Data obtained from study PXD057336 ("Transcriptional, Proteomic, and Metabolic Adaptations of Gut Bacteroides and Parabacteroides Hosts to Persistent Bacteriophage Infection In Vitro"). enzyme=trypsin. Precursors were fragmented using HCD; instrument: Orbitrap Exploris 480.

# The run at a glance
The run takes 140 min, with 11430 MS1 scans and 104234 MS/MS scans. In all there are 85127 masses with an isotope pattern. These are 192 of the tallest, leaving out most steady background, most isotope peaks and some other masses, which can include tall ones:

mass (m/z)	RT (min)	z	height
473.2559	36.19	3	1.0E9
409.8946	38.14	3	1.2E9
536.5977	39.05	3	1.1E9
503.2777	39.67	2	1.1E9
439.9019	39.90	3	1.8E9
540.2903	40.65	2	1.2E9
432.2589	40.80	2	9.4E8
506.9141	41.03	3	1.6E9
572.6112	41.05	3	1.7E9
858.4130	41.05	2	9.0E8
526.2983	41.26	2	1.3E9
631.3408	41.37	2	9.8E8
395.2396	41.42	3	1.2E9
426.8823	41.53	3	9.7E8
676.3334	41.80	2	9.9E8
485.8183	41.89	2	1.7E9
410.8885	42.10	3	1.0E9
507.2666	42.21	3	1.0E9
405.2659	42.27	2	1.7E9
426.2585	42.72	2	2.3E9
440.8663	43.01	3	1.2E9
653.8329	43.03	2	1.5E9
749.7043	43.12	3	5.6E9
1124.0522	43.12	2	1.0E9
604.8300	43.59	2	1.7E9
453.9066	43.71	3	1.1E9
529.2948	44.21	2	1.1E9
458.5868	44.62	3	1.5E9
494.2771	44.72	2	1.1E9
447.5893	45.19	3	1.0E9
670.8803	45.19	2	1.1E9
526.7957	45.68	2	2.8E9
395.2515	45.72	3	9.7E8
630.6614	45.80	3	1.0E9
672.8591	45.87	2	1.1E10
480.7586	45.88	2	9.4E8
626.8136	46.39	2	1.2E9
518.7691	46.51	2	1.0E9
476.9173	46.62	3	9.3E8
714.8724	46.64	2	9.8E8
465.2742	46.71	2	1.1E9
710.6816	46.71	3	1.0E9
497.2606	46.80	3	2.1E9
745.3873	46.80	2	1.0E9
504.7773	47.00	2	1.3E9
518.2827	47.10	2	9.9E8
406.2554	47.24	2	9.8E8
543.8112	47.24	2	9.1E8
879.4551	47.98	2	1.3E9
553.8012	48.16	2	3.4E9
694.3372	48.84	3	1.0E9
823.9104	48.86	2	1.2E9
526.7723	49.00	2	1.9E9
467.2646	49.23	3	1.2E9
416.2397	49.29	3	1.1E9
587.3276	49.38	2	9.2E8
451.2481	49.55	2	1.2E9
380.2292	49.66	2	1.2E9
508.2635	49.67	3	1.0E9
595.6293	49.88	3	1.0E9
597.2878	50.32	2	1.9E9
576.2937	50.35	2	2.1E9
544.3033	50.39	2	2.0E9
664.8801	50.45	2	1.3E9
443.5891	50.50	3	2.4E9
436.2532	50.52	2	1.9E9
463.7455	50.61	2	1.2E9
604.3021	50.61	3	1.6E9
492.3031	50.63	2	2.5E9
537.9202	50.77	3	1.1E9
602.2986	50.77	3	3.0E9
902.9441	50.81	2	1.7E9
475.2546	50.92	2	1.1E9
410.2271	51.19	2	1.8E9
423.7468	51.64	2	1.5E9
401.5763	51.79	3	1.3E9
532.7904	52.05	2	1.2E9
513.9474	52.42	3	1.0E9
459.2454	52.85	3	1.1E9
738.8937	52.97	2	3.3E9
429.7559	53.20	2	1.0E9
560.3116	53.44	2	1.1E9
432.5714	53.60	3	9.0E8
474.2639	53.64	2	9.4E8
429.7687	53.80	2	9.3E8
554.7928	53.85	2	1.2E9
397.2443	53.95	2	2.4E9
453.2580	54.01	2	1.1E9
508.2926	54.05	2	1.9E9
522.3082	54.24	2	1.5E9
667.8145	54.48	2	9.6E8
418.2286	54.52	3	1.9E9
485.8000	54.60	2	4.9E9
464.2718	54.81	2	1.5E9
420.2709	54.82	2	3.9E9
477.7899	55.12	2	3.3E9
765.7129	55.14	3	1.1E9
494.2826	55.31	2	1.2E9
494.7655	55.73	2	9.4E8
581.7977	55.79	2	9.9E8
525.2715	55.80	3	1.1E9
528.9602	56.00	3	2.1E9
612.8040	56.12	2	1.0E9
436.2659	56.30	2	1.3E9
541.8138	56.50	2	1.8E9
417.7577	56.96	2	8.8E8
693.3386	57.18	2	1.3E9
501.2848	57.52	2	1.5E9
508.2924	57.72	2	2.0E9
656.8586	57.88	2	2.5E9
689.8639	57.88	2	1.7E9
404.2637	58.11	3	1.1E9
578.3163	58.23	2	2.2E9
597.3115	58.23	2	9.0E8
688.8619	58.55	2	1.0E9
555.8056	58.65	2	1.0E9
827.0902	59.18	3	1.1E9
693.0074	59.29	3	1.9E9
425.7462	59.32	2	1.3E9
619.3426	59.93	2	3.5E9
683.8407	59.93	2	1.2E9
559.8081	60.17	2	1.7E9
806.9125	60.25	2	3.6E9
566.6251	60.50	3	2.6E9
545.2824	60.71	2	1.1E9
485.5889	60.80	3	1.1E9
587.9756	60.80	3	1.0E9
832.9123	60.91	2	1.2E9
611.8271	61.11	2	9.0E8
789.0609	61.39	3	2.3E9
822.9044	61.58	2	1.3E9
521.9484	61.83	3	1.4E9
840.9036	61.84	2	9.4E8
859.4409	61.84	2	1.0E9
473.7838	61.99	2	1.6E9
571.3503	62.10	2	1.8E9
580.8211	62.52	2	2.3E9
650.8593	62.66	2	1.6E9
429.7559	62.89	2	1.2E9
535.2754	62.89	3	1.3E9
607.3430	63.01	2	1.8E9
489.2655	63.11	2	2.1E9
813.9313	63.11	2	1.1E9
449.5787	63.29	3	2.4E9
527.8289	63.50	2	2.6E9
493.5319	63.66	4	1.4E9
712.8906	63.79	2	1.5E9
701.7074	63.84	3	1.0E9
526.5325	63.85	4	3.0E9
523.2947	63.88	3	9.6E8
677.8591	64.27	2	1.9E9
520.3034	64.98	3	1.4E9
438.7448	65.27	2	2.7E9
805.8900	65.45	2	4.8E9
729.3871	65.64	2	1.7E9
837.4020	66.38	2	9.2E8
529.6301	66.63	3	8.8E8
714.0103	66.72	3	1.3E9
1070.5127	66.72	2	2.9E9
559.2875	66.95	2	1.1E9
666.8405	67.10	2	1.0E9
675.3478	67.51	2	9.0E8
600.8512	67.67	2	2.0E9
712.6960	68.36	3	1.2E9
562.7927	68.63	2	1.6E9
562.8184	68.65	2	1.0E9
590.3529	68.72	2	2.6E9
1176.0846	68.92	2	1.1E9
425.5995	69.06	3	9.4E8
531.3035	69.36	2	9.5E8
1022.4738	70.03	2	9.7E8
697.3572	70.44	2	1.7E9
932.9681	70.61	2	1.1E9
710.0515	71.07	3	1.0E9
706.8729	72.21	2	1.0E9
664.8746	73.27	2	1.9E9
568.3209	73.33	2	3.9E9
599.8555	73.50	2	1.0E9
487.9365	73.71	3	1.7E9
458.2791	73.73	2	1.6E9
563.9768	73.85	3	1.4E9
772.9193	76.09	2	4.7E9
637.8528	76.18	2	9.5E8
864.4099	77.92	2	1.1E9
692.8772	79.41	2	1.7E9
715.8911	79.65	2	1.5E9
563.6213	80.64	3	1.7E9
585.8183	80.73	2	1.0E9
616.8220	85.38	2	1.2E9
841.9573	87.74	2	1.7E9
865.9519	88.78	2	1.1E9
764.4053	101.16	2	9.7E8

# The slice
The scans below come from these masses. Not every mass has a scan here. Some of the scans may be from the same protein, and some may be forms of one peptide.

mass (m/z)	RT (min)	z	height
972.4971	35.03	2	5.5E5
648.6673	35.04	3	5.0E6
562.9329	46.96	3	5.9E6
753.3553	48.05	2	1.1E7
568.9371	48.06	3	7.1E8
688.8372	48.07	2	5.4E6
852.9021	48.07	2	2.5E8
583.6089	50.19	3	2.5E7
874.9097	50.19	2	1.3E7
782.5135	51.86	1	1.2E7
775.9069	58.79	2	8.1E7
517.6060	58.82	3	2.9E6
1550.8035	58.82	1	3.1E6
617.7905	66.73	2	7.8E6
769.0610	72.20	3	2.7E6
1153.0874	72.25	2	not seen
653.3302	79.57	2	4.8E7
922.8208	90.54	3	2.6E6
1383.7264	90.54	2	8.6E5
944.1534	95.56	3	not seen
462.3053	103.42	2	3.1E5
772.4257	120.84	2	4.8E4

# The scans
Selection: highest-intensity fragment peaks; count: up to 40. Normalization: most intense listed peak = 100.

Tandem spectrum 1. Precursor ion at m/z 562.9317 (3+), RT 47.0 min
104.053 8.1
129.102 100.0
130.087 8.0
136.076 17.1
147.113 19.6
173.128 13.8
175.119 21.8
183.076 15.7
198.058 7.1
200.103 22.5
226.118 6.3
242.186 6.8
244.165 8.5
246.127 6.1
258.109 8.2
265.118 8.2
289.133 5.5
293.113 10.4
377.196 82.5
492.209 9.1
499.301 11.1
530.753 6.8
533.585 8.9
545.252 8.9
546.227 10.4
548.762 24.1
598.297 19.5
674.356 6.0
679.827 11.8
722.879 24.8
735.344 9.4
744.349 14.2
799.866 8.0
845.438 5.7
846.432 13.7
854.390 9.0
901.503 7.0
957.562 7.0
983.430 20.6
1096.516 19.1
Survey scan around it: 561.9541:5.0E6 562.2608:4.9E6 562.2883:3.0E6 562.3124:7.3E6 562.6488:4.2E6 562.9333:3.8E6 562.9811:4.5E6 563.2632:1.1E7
Marked peaks: 175.12 -> y(1)+ +R, 854.39 -> y(7)+, 983.43 -> y(8)+ +E, 1096.52 -> y(9)+ +I, 548.76 -> y(9)++, 598.30 -> y(10)++ +V, 679.83 -> y(11)++ +Y, 744.35 -> y(12)++ +E, 200.10 -> b(2)+ +AQ, 492.21 -> b(4)+ +EY, 735.34 -> y(12)-H2O++, 799.87 -> y(13)-NH3++, 183.08 -> b(2)-NH3+, 136.08 -> imm(Y)
Top hit: AQEYVIED(-h2o)HGQYPR [80%]; alternatively something else [20%]
Protein: DUF3127 domain-containing protein (DWX27_07725, A0A3E4KNS5, Bacteroides intestinalis), if the peptide is right

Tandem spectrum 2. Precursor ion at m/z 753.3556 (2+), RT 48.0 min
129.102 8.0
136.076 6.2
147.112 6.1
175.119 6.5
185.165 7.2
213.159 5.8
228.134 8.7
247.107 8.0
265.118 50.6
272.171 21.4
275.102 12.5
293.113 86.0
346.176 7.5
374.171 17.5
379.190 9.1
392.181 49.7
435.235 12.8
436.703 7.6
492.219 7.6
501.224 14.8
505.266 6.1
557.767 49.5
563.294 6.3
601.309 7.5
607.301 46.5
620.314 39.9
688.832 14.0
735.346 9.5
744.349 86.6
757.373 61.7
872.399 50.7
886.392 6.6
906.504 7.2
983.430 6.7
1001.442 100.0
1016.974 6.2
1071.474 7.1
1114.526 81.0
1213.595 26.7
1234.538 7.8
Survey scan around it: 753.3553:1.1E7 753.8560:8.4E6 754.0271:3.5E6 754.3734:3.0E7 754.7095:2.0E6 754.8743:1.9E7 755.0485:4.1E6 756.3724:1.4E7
Marked peaks: 175.12 -> y(1)+ +R, 272.17 -> y(2)+ +P, 435.24 -> y(3)+ +Y, 563.29 -> y(4)+ +Q, 620.31 -> y(5)+ +G, 757.37 -> y(6)+ +H, 379.19 -> y(6)++, 872.40 -> y(7)+ +D, 436.70 -> y(7)++, 1001.44 -> y(8)+ +E, 501.22 -> y(8)++, 1114.53 -> y(9)+ +I, 557.77 -> y(9)++, 1213.60 -> y(10)+ +V, 607.30 -> y(10)++, 688.83 -> y(11)++ +Y, 293.11 -> b(2)+ +EY, 392.18 -> b(3)+ +V, 505.27 -> b(4)+ +I, 886.39 -> b(7)+ +EDH, 1071.47 -> b(9)+ +GQ, 1234.54 -> b(10)+ +Y, 983.43 -> y(8)-H2O+, 492.22 -> y(8)-H2O++, 275.10 -> b(2)-H2O+, 374.17 -> b(3)-H2O+, 265.12 -> a(2)+, 744.35 -> precursor-H2O++, 185.17 -> int VI-CO, 213.16 -> int VI, 136.08 -> imm(Y)
Top hit: EYVIEDHGQYPR [99%]
Protein: DUF3127 domain-containing protein (DWX27_07725, A0A3E4KNS5, Bacteroides intestinalis)

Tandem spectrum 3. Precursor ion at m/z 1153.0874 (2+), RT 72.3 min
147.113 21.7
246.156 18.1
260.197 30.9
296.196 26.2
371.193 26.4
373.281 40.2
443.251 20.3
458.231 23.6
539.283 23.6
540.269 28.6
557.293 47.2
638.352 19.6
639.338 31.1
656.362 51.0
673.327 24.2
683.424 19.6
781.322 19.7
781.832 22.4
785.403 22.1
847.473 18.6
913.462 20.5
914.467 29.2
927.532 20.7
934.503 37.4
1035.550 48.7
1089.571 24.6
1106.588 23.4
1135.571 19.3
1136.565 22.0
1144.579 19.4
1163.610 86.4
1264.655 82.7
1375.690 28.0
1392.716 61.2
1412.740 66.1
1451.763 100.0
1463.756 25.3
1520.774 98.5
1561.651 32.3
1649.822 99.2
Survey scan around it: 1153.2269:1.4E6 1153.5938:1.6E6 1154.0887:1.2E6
Marked peaks: 147.11 -> y(1)+ +K, 260.20 -> y(2)+ +L, 373.28 -> y(3)+ +I, 847.47 -> y(7)+, 934.50 -> y(8)+ +S, 1035.55 -> y(9)+ +T, 1106.59 -> y(10)+ +A, 1163.61 -> y(11)+ +G, 1264.66 -> y(12)+ +T, 1392.72 -> y(13)+ +Q, 1463.76 -> y(14)+ +A, 1520.77 -> y(15)+ +G, 1649.82 -> y(16)+ +E, 443.25 -> b(4)+, 557.29 -> b(5)+ +N, 656.36 -> b(6)+ +V, 785.40 -> b(7)+ +E, 913.46 -> b(9)+ +GA, 1089.57 -> y(10)-NH3+, 1375.69 -> y(13)-NH3+, 296.20 -> b(3)-H2O+, 539.28 -> b(5)-H2O+, 540.27 -> b(5)-NH3+, 638.35 -> b(6)-H2O+, 639.34 -> b(6)-NH3+, 1144.58 -> precursor-NH3++
Top hit: VTIENVEGAQTGATSTC(cam)NVILK [99%]
Protein: Calx-beta domain-containing protein (DWZ95_06085, A0A415NCM9, Bacteroides intestinalis)

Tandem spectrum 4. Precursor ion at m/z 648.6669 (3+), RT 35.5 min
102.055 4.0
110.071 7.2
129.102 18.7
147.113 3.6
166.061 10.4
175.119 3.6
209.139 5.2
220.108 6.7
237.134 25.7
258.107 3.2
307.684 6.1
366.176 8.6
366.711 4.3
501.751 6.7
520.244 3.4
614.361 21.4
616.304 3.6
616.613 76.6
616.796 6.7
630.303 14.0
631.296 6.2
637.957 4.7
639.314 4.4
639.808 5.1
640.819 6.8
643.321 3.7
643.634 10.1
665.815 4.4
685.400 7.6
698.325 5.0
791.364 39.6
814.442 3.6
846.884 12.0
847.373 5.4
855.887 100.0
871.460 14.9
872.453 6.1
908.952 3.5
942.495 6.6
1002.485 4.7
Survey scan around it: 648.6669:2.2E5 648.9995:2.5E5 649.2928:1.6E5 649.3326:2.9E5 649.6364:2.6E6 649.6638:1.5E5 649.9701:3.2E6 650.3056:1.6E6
Marked peaks: 147.11 -> y(1)+ +K, 871.46 -> y(8)+, 258.11 -> b(3)+ +AGE, 630.30 -> b(12)++, 665.82 -> b(13)++ +A, 129.10 -> y(1)-H2O+, 102.06 -> imm(E), 110.07 -> imm(H)
Top hit: AGEKEVQM(ox)AIDAAMKAHK [90%]
Protein: L-glutamate gamma-semialdehyde dehydrogenase (pruA, A0A3R6KDS6, Parabacteroides distasonis)

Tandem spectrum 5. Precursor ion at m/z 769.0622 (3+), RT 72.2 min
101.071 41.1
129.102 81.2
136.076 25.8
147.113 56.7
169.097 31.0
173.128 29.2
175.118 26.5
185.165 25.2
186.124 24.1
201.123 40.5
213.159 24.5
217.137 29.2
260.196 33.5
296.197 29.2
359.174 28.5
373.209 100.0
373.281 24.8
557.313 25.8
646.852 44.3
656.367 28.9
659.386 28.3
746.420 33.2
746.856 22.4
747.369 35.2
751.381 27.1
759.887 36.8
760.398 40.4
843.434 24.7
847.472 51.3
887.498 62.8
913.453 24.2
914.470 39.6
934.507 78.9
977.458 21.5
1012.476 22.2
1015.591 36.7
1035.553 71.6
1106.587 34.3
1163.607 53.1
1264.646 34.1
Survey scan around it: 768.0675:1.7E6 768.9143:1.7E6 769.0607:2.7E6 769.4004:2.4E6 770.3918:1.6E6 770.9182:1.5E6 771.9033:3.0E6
The same neutral mass as scan 3, in a different charge state and at about the same time. The peaks in common include that scan's y(2)+, y(3)+, y(7)+, y(8)+, y(9)+, y(10)+, y(11)+ and y(12)+.
Marked peaks: 147.11 -> y(1)+ +K, 260.20 -> y(2)+ +L, 373.28 -> y(3)+ +I, 746.42 -> y(6)+ +C(cam)NV, 847.47 -> y(7)+ +T, 934.51 -> y(8)+ +S, 1035.55 -> y(9)+ +T, 1106.59 -> y(10)+ +A, 1163.61 -> y(11)+ +G, 1264.65 -> y(12)+ +T, 201.12 -> b(2)+ +VT, 656.37 -> b(6)+, 913.45 -> b(9)+ +EGA, 129.10 -> y(1)-H2O+, 296.20 -> b(3)-H2O+, 173.13 -> a(2)+, 185.17 -> int VI-CO, 213.16 -> int VI, 101.07 -> imm(Q)
Top hit: VTIENVEGAQTGATSTC(cam)NVILK [99%]
Protein: Calx-beta domain-containing protein (DWZ95_06085, A0A415NCM9, Bacteroides intestinalis)

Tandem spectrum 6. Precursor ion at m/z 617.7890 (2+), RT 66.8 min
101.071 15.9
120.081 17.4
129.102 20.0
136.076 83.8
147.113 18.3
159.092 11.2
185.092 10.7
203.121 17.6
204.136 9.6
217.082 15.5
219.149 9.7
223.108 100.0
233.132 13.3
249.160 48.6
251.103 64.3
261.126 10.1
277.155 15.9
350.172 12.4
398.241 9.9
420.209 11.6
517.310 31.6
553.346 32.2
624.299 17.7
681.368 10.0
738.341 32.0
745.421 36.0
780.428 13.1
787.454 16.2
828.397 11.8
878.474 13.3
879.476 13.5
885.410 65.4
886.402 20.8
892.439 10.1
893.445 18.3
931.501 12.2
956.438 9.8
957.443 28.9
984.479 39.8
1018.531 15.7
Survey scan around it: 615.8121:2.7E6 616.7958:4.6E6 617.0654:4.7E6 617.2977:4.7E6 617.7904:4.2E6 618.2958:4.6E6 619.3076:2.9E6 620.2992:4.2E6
Marked peaks: 147.11 -> y(1)+ +K, 204.14 -> y(2)+ +G, 420.21 -> y(4)+ +TD, 624.30 -> y(6)+ +GF, 738.34 -> y(7)+ +N, 885.41 -> y(8)+ +F, 984.48 -> y(9)+ +V, 251.10 -> b(2)+ +SY, 350.17 -> b(3)+ +V, 129.10 -> y(1)-H2O+, 223.11 -> a(2)+, 217.08 -> int TD, 120.08 -> imm(F), 136.08 -> imm(Y)
Top hit: SYVFNGFTDGK [99%]
Protein: Calx-beta domain-containing protein (DWZ95_06085, A0A415NCM9, Bacteroides intestinalis)

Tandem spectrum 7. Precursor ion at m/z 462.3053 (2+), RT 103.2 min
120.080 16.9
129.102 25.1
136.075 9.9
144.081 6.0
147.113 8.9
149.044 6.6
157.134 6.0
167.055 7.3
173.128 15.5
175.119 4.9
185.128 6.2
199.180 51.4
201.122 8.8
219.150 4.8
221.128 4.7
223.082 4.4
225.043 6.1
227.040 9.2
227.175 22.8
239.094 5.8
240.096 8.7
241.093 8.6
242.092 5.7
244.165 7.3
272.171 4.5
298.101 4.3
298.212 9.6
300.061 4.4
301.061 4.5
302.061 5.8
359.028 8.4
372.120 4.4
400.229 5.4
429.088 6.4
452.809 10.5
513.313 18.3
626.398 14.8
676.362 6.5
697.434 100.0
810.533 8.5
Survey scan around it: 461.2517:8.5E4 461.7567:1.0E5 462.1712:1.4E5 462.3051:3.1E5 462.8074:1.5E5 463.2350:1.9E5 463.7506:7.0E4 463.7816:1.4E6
Marked peaks: 175.12 -> y(1)+ +R, 272.17 -> y(2)+ +P, 400.23 -> y(3)+ +Q, 513.31 -> y(4)+ +L, 626.40 -> y(5)+ +I, 697.43 -> y(6)+ +A, 227.18 -> b(2)+ +II, 298.21 -> b(3)+ +A, 199.18 -> a(2)+, 157.13 -> int IA-CO, 185.13 -> int IA
Top hit: IIAILQPR [99%]
Protein: DUF3127 domain-containing protein (DWX27_07725, A0A3E4KNS5, Bacteroides intestinalis)

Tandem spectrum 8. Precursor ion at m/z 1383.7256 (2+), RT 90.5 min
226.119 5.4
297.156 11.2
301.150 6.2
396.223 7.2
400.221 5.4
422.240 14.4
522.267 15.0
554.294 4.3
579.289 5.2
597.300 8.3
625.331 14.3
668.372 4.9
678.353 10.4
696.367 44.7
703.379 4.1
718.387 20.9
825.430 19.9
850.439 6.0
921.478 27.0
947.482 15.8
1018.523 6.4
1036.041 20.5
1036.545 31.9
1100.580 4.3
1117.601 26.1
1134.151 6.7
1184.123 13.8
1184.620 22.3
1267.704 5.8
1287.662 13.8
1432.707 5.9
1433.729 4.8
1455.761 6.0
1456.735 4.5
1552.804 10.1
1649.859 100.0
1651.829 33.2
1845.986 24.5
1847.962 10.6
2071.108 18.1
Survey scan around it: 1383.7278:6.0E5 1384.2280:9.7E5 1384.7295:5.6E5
Marked peaks: 947.48 -> y(9)+, 1287.66 -> y(13)+, 1455.76 -> y(15)+ +PA, 1552.80 -> y(16)+ +P, 1649.86 -> y(17)+ +P, 825.43 -> y(17)++, 1845.99 -> y(19)+ +PV, 2071.11 -> y(22)+ +PGA, 1036.04 -> y(22)++, 1184.12 -> y(26)++, 400.22 -> b(5)+, 625.33 -> b(8)+ +PAG, 696.37 -> b(9)+ +A, 850.44 -> b(11)+ +PG, 921.48 -> b(12)+ +A, 1018.52 -> b(13)+ +P, 1117.60 -> b(14)+ +V, 703.38 -> y(7)-H2O+, 678.35 -> b(9)-H2O+, 668.37 -> a(9)+, 226.12 -> int PAG, 297.16 -> int APAG, 301.15 -> int SAAA, 422.24 -> int PGAPV, 1036.55 -> y(22)++ M+1, 1184.62 -> y(26)++ M+1
Top hit: VSAAAPAGAPGAPVPPPAPTAAPEFLAGDAK [90%]
Protein: DUF3127 domain-containing protein (DWX27_07725, A0A3E4KNS5, Bacteroides intestinalis)

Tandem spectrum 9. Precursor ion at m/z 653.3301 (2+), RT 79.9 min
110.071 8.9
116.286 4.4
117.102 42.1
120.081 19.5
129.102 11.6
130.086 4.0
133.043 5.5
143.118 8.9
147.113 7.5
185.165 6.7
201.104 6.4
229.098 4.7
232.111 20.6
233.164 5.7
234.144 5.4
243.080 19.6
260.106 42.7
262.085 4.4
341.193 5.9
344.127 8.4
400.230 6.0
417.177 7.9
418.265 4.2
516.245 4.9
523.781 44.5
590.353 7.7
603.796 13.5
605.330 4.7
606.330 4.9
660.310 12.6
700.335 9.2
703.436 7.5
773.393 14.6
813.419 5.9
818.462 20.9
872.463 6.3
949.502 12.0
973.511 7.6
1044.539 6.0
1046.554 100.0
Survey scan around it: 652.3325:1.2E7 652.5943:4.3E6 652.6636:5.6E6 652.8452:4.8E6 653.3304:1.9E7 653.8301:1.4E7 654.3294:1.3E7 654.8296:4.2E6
Marked peaks: 147.11 -> y(1)+ +K, 234.14 -> y(2)+ +S, 418.27 -> y(4)+ +AL, 590.35 -> y(6)+ +TA, 703.44 -> y(7)+ +L, 818.46 -> y(8)+ +D, 949.50 -> y(9)+ +M, 1046.55 -> y(10)+ +P, 523.78 -> y(10)++, 603.80 -> y(11)++ +C(cam), 260.11 -> b(2)+ +VC(cam), 129.10 -> y(1)-H2O+, 130.09 -> y(1)-NH3+, 232.11 -> a(2)+, 201.10 -> int PM-CO, 229.10 -> int PM, 344.13 -> int PMD, 133.04 -> imm(C(cam))
Top hit: VC(cam)PMDLTAALSK [99%]
Protein: Calx-beta domain-containing protein (DWZ95_06085, A0A415NCM9, Bacteroides intestinalis)
Further peaks fit a co-eluting peptide: DAFTVLGFDHGK/2 at m/z 653.82, with 341.19 -> y(3)+, 660.31 -> y(6)+, 773.39 -> y(7)+, 872.46 -> y(8)+, 973.51 -> y(9)+

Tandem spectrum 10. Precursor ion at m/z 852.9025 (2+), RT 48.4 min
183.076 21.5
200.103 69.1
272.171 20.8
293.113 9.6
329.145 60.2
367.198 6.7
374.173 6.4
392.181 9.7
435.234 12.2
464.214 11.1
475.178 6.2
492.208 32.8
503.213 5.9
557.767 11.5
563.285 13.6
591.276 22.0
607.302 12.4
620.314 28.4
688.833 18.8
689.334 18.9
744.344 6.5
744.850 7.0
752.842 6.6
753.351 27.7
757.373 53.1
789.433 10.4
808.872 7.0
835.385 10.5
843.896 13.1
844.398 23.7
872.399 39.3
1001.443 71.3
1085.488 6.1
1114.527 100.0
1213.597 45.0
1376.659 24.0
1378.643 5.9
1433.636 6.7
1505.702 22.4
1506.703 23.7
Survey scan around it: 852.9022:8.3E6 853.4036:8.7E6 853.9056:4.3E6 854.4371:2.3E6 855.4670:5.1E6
Compared with scan 2, the neutral mass is about 199.09 Da heavier. The two peak together, so the shorter may have broken off the longer in the ion source. Shared peaks include scan 2's y(6)+, y(7)+, y(8)+, y(9)+, y(9)++, y(10)+, y(10)++ and y(11)++. Shifted by that mass: that scan's b(2)+ to 492.21 (b(4)+ here), b(3)+ to 591.28 (b(5)+ here), b(7)+ to 1085.49 (b(9)+ here), b(10)+ to 1433.64 (b(12)+ here).
Marked peaks: 272.17 -> y(2)+ +PR, 435.23 -> y(3)+ +Y, 620.31 -> y(5)+ +GQ, 757.37 -> y(6)+ +H, 872.40 -> y(7)+ +D, 1001.44 -> y(8)+ +E, 1114.53 -> y(9)+ +I, 557.77 -> y(9)++, 1213.60 -> y(10)+ +V, 607.30 -> y(10)++, 1376.66 -> y(11)+ +Y, 688.83 -> y(11)++, 1505.70 -> y(12)+ +E, 753.35 -> y(12)++, 200.10 -> b(2)+ +AQ, 329.15 -> b(3)+ +E, 492.21 -> b(4)+ +Y, 591.28 -> b(5)+ +V, 1085.49 -> b(9)+, 1433.64 -> b(12)+ +GQY, 744.34 -> y(12)-H2O++, 808.87 -> y(13)-NH3++, 183.08 -> b(2)-NH3+, 475.18 -> b(4)-NH3+, 464.21 -> a(4)+, 563.29 -> a(5)+, 843.90 -> precursor-H2O++, 293.11 -> int EY, 374.17 -> int EYV-H2O, 392.18 -> int EYV, 689.33 -> y(11)++ M+1, 744.85 -> y(12)-H2O++ M+1, 844.40 -> precursor-H2O++ M+1, 1506.70 -> y(12)+ M+1
Top hit: AQEYVIEDHGQYPR [99%]
Protein: DUF3127 domain-containing protein (DWX27_07725, A0A3E4KNS5, Bacteroides intestinalis)

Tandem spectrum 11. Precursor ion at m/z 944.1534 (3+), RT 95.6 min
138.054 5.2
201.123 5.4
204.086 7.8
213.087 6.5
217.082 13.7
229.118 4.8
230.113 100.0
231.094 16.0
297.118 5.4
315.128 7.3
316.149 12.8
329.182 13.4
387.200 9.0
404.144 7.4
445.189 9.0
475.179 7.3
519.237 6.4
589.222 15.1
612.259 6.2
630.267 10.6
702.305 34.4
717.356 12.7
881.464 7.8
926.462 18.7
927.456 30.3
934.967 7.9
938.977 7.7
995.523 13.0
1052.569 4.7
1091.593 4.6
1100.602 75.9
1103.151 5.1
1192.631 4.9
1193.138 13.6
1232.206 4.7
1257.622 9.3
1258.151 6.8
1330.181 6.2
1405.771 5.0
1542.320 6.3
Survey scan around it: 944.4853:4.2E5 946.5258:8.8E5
Marked peaks: -
Top hit: no peptide assigned

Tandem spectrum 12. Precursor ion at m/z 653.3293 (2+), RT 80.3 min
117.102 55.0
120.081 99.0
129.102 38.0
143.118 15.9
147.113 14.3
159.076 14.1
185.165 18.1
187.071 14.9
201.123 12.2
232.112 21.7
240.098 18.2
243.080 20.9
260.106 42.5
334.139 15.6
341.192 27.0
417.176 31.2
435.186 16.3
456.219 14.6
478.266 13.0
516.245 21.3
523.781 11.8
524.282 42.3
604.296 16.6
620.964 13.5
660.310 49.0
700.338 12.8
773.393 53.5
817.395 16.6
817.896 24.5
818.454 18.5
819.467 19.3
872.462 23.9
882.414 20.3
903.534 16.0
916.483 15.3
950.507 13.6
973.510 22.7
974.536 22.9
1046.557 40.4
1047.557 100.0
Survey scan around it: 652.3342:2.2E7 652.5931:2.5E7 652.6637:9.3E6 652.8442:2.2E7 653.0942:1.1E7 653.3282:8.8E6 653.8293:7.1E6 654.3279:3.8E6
The same precursor as scan 9 and at about the same time. Shared peaks include scan 9's b(2)+, y(1)+, y(8)+, y(10)+ and y(10)++.
Marked peaks: 147.11 -> y(1)+ +K, 818.45 -> y(8)+, 1046.56 -> y(10)+ +PM, 523.78 -> y(10)++, 260.11 -> b(2)+ +VC(cam), 129.10 -> y(1)-H2O+, 232.11 -> a(2)+
Top hit: VC(cam)PMDLTAALSK [90%]
Protein: Calx-beta domain-containing protein (DWZ95_06085, A0A415NCM9, Bacteroides intestinalis)

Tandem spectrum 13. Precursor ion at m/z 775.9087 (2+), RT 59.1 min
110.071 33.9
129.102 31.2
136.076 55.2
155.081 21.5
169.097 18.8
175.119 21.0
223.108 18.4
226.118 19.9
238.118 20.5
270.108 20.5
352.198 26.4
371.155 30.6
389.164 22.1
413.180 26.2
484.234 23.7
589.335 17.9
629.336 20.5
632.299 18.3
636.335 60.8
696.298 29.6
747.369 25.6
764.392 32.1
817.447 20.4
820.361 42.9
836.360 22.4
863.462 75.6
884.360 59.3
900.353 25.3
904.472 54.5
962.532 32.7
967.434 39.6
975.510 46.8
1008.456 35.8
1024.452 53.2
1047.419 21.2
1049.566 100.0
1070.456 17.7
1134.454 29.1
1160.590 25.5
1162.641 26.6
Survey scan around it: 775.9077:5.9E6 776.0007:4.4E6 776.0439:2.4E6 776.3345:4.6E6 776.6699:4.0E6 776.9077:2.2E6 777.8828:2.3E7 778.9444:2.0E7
Marked peaks: 636.34 -> y(6)+, 764.39 -> y(7)+ +Q, 863.46 -> y(8)+ +V, 962.53 -> y(9)+ +V, 1049.57 -> y(10)+ +S, 1162.64 -> y(11)+ +L, 389.16 -> b(4)+, 129.10 -> y(1)-H2O+, 747.37 -> y(7)-NH3+, 270.11 -> b(3)-H2O+, 371.16 -> b(4)-H2O+, 484.23 -> b(5)-H2O+, 136.08 -> imm(Y)
Top hit: ASETLSVVQGPTYAK [90%]
Protein: Calx-beta domain-containing protein (DWZ95_06085, A0A415NCM9, Bacteroides intestinalis)
Further peaks fit a co-eluting peptide: TLHPDNM(ox)AAGPASYGMTDTM(ox)GR/3 at m/z 776.00, with 175.12 -> y(1)+, 352.20 -> b(3)+, 696.30 -> y(6)+, 884.36 -> y(8)+, 967.43 -> b(9)+, 1024.45 -> b(10)+, 1047.42 -> y(9)+, 1134.45 -> y(10)+

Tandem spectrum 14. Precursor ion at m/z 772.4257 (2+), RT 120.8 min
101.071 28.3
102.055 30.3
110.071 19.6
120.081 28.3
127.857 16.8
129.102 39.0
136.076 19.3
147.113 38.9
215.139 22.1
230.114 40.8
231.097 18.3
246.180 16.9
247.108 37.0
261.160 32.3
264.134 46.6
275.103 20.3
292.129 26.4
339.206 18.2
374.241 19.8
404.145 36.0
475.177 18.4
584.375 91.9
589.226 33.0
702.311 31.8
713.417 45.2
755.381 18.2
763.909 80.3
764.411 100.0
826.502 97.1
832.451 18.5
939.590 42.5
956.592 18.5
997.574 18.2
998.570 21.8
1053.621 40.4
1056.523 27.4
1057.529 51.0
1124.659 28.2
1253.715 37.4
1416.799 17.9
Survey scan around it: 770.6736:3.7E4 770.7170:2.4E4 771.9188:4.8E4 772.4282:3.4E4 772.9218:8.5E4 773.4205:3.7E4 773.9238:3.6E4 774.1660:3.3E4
Marked peaks: -
Top hit: no peptide assigned

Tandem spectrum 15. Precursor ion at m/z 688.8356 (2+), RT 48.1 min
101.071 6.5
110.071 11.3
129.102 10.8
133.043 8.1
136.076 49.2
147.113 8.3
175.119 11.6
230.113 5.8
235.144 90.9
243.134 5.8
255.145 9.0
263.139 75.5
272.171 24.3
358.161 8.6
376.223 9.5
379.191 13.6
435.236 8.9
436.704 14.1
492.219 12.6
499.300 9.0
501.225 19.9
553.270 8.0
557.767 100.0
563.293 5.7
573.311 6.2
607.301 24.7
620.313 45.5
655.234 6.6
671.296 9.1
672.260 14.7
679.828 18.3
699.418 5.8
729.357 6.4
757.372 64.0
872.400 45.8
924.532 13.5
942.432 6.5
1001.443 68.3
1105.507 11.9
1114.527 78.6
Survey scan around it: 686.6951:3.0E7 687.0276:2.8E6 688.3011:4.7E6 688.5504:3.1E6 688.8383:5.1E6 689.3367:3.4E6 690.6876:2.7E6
Against scan 2, this peptide measures about 129.04 Da lighter. The two peak together, so the shorter may have broken off the longer in the ion source. The peaks in common include that scan's y(6)++, y(7)+, y(7)++, y(8)+, y(8)++, y(9)+, y(9)++ and y(10)++. Moved by the same mass: that scan's b(3)+ to 263.14 (b(2)+ here), b(4)+ to 376.22 (b(3)+ here), b(9)+ to 942.43 (b(8)+ here).
Marked peaks: 175.12 -> y(1)+ +R, 272.17 -> y(2)+ +P, 435.24 -> y(3)+ +Y, 563.29 -> y(4)+ +Q, 620.31 -> y(5)+ +G, 757.37 -> y(6)+ +H, 379.19 -> y(6)++, 872.40 -> y(7)+ +D, 436.70 -> y(7)++, 1001.44 -> y(8)+ +E, 501.23 -> y(8)++, 1114.53 -> y(9)+ +I, 557.77 -> y(9)++, 607.30 -> y(10)++ +V, 263.14 -> b(2)+ +YV, 376.22 -> b(3)+ +I, 942.43 -> b(8)+, 255.15 -> y(2)-NH3+, 492.22 -> y(8)-H2O++, 235.14 -> a(2)+, 679.83 -> precursor-H2O++, 243.13 -> int IE, 358.16 -> int IED, 101.07 -> imm(Q), 110.07 -> imm(H), 136.08 -> imm(Y)
Top hit: YVIEDHGQYPR [99%]
Protein: DUF3127 domain-containing protein (DWX27_07725, A0A3E4KNS5, Bacteroides intestinalis)

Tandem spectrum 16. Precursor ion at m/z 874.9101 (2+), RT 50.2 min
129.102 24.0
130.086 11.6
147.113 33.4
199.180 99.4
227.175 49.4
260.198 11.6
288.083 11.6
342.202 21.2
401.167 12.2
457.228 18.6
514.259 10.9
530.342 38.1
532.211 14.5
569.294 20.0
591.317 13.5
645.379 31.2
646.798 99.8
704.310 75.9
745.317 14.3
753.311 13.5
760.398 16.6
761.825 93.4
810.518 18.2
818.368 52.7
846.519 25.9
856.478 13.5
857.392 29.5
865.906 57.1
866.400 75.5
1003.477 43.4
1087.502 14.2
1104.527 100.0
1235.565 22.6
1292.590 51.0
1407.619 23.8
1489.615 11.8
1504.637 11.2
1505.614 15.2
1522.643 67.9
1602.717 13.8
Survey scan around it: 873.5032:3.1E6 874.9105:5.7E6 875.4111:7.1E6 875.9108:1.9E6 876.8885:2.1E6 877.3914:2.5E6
Marked peaks: 147.11 -> y(1)+ +K, 260.20 -> y(2)+ +L, 530.34 -> y(4)+ +RN, 760.40 -> y(6)+ +DD, 1003.48 -> y(8)+ +EN, 1104.53 -> y(9)+ +T, 1235.57 -> y(10)+ +M, 1292.59 -> y(11)+ +G, 646.80 -> y(11)++, 1407.62 -> y(12)+ +D, 704.31 -> y(12)++, 1522.64 -> y(13)+ +D, 761.83 -> y(13)++, 818.37 -> y(14)++ +L, 227.18 -> b(2)+ +LL, 342.20 -> b(3)+ +D, 457.23 -> b(4)+ +D, 1489.62 -> b(13)+, 745.32 -> b(13)++, 1602.72 -> b(14)+ +L, 129.10 -> y(1)-H2O+, 130.09 -> y(1)-NH3+, 1087.50 -> y(9)-NH3+, 1504.64 -> y(13)-H2O+, 1505.61 -> y(13)-NH3+, 753.31 -> y(13)-NH3++, 199.18 -> a(2)+, 865.91 -> precursor-H2O++, 866.40 -> precursor-NH3++, 288.08 -> int DDG, 401.17 -> int LDDG
Top hit: LLDDGMTENDDRNLK [99%]
Protein: Calx-beta domain-containing protein (DWZ95_06085, A0A415NCM9, Bacteroides intestinalis)

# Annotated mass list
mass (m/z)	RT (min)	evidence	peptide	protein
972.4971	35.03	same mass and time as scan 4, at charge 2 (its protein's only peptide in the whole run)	AGEKEVQM(ox)AIDAAMKAHK	pruA (rests on one peptide)
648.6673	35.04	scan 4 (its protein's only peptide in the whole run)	AGEKEVQM(ox)AIDAAMKAHK	pruA (rests on one peptide)
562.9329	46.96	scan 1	AQEYVIED(-h2o)HGQYPR (uncertain)	DUF3127 domain-containing protein (A0A3E4KNS5), if the peptide is right
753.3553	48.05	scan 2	EYVIEDHGQYPR	DUF3127 domain-containing protein (A0A3E4KNS5)
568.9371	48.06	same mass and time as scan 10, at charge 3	AQEYVIEDHGQYPR	DUF3127 domain-containing protein (A0A3E4KNS5)
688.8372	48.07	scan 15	YVIEDHGQYPR	DUF3127 domain-containing protein (A0A3E4KNS5)
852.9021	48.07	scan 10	AQEYVIEDHGQYPR	DUF3127 domain-containing protein (A0A3E4KNS5)
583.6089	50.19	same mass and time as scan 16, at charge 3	LLDDGMTENDDRNLK	Calx-beta domain-containing protein (A0A415NCM9)
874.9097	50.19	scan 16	LLDDGMTENDDRNLK	Calx-beta domain-containing protein (A0A415NCM9)
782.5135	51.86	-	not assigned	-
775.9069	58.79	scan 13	ASETLSVVQGPTYAK	Calx-beta domain-containing protein (A0A415NCM9)
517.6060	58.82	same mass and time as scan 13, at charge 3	ASETLSVVQGPTYAK	Calx-beta domain-containing protein (A0A415NCM9)
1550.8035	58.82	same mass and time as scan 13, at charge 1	ASETLSVVQGPTYAK	Calx-beta domain-containing protein (A0A415NCM9)
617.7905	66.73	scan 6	SYVFNGFTDGK	Calx-beta domain-containing protein (A0A415NCM9)
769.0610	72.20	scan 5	VTIENVEGAQTGATSTC(cam)NVILK	Calx-beta domain-containing protein (A0A415NCM9)
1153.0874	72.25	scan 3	VTIENVEGAQTGATSTC(cam)NVILK	Calx-beta domain-containing protein (A0A415NCM9)
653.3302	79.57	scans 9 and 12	VC(cam)PMDLTAALSK	Calx-beta domain-containing protein (A0A415NCM9)
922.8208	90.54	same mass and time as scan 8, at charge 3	VSAAAPAGAPGAPVPPPAPTAAPEFLAGDAK	DUF3127 domain-containing protein (A0A3E4KNS5)
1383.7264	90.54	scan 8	VSAAAPAGAPGAPVPPPAPTAAPEFLAGDAK	DUF3127 domain-containing protein (A0A3E4KNS5)
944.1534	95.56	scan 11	not assigned	-
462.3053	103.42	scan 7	IIAILQPR	DUF3127 domain-containing protein (A0A3E4KNS5)
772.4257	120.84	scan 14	not assigned	-

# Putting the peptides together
- Scans 2, 7, 8, 10 and 15: 5 peptides of DUF3127 domain-containing protein (DWX27_07725, A0A3E4KNS5, Bacteroides intestinalis). These scans cover residues 7-14, 26-39 and 89-119 of its 124 residues. Scan 1 may belong here too.
- Scans 3, 5, 6, 9, 12, 13 and 16: 5 peptides of Calx-beta domain-containing protein (DWZ95_06085, A0A415NCM9, Bacteroides intestinalis). These scans cover residues 103-139, 184-194, 209-223 and 234-245 of its 291 residues.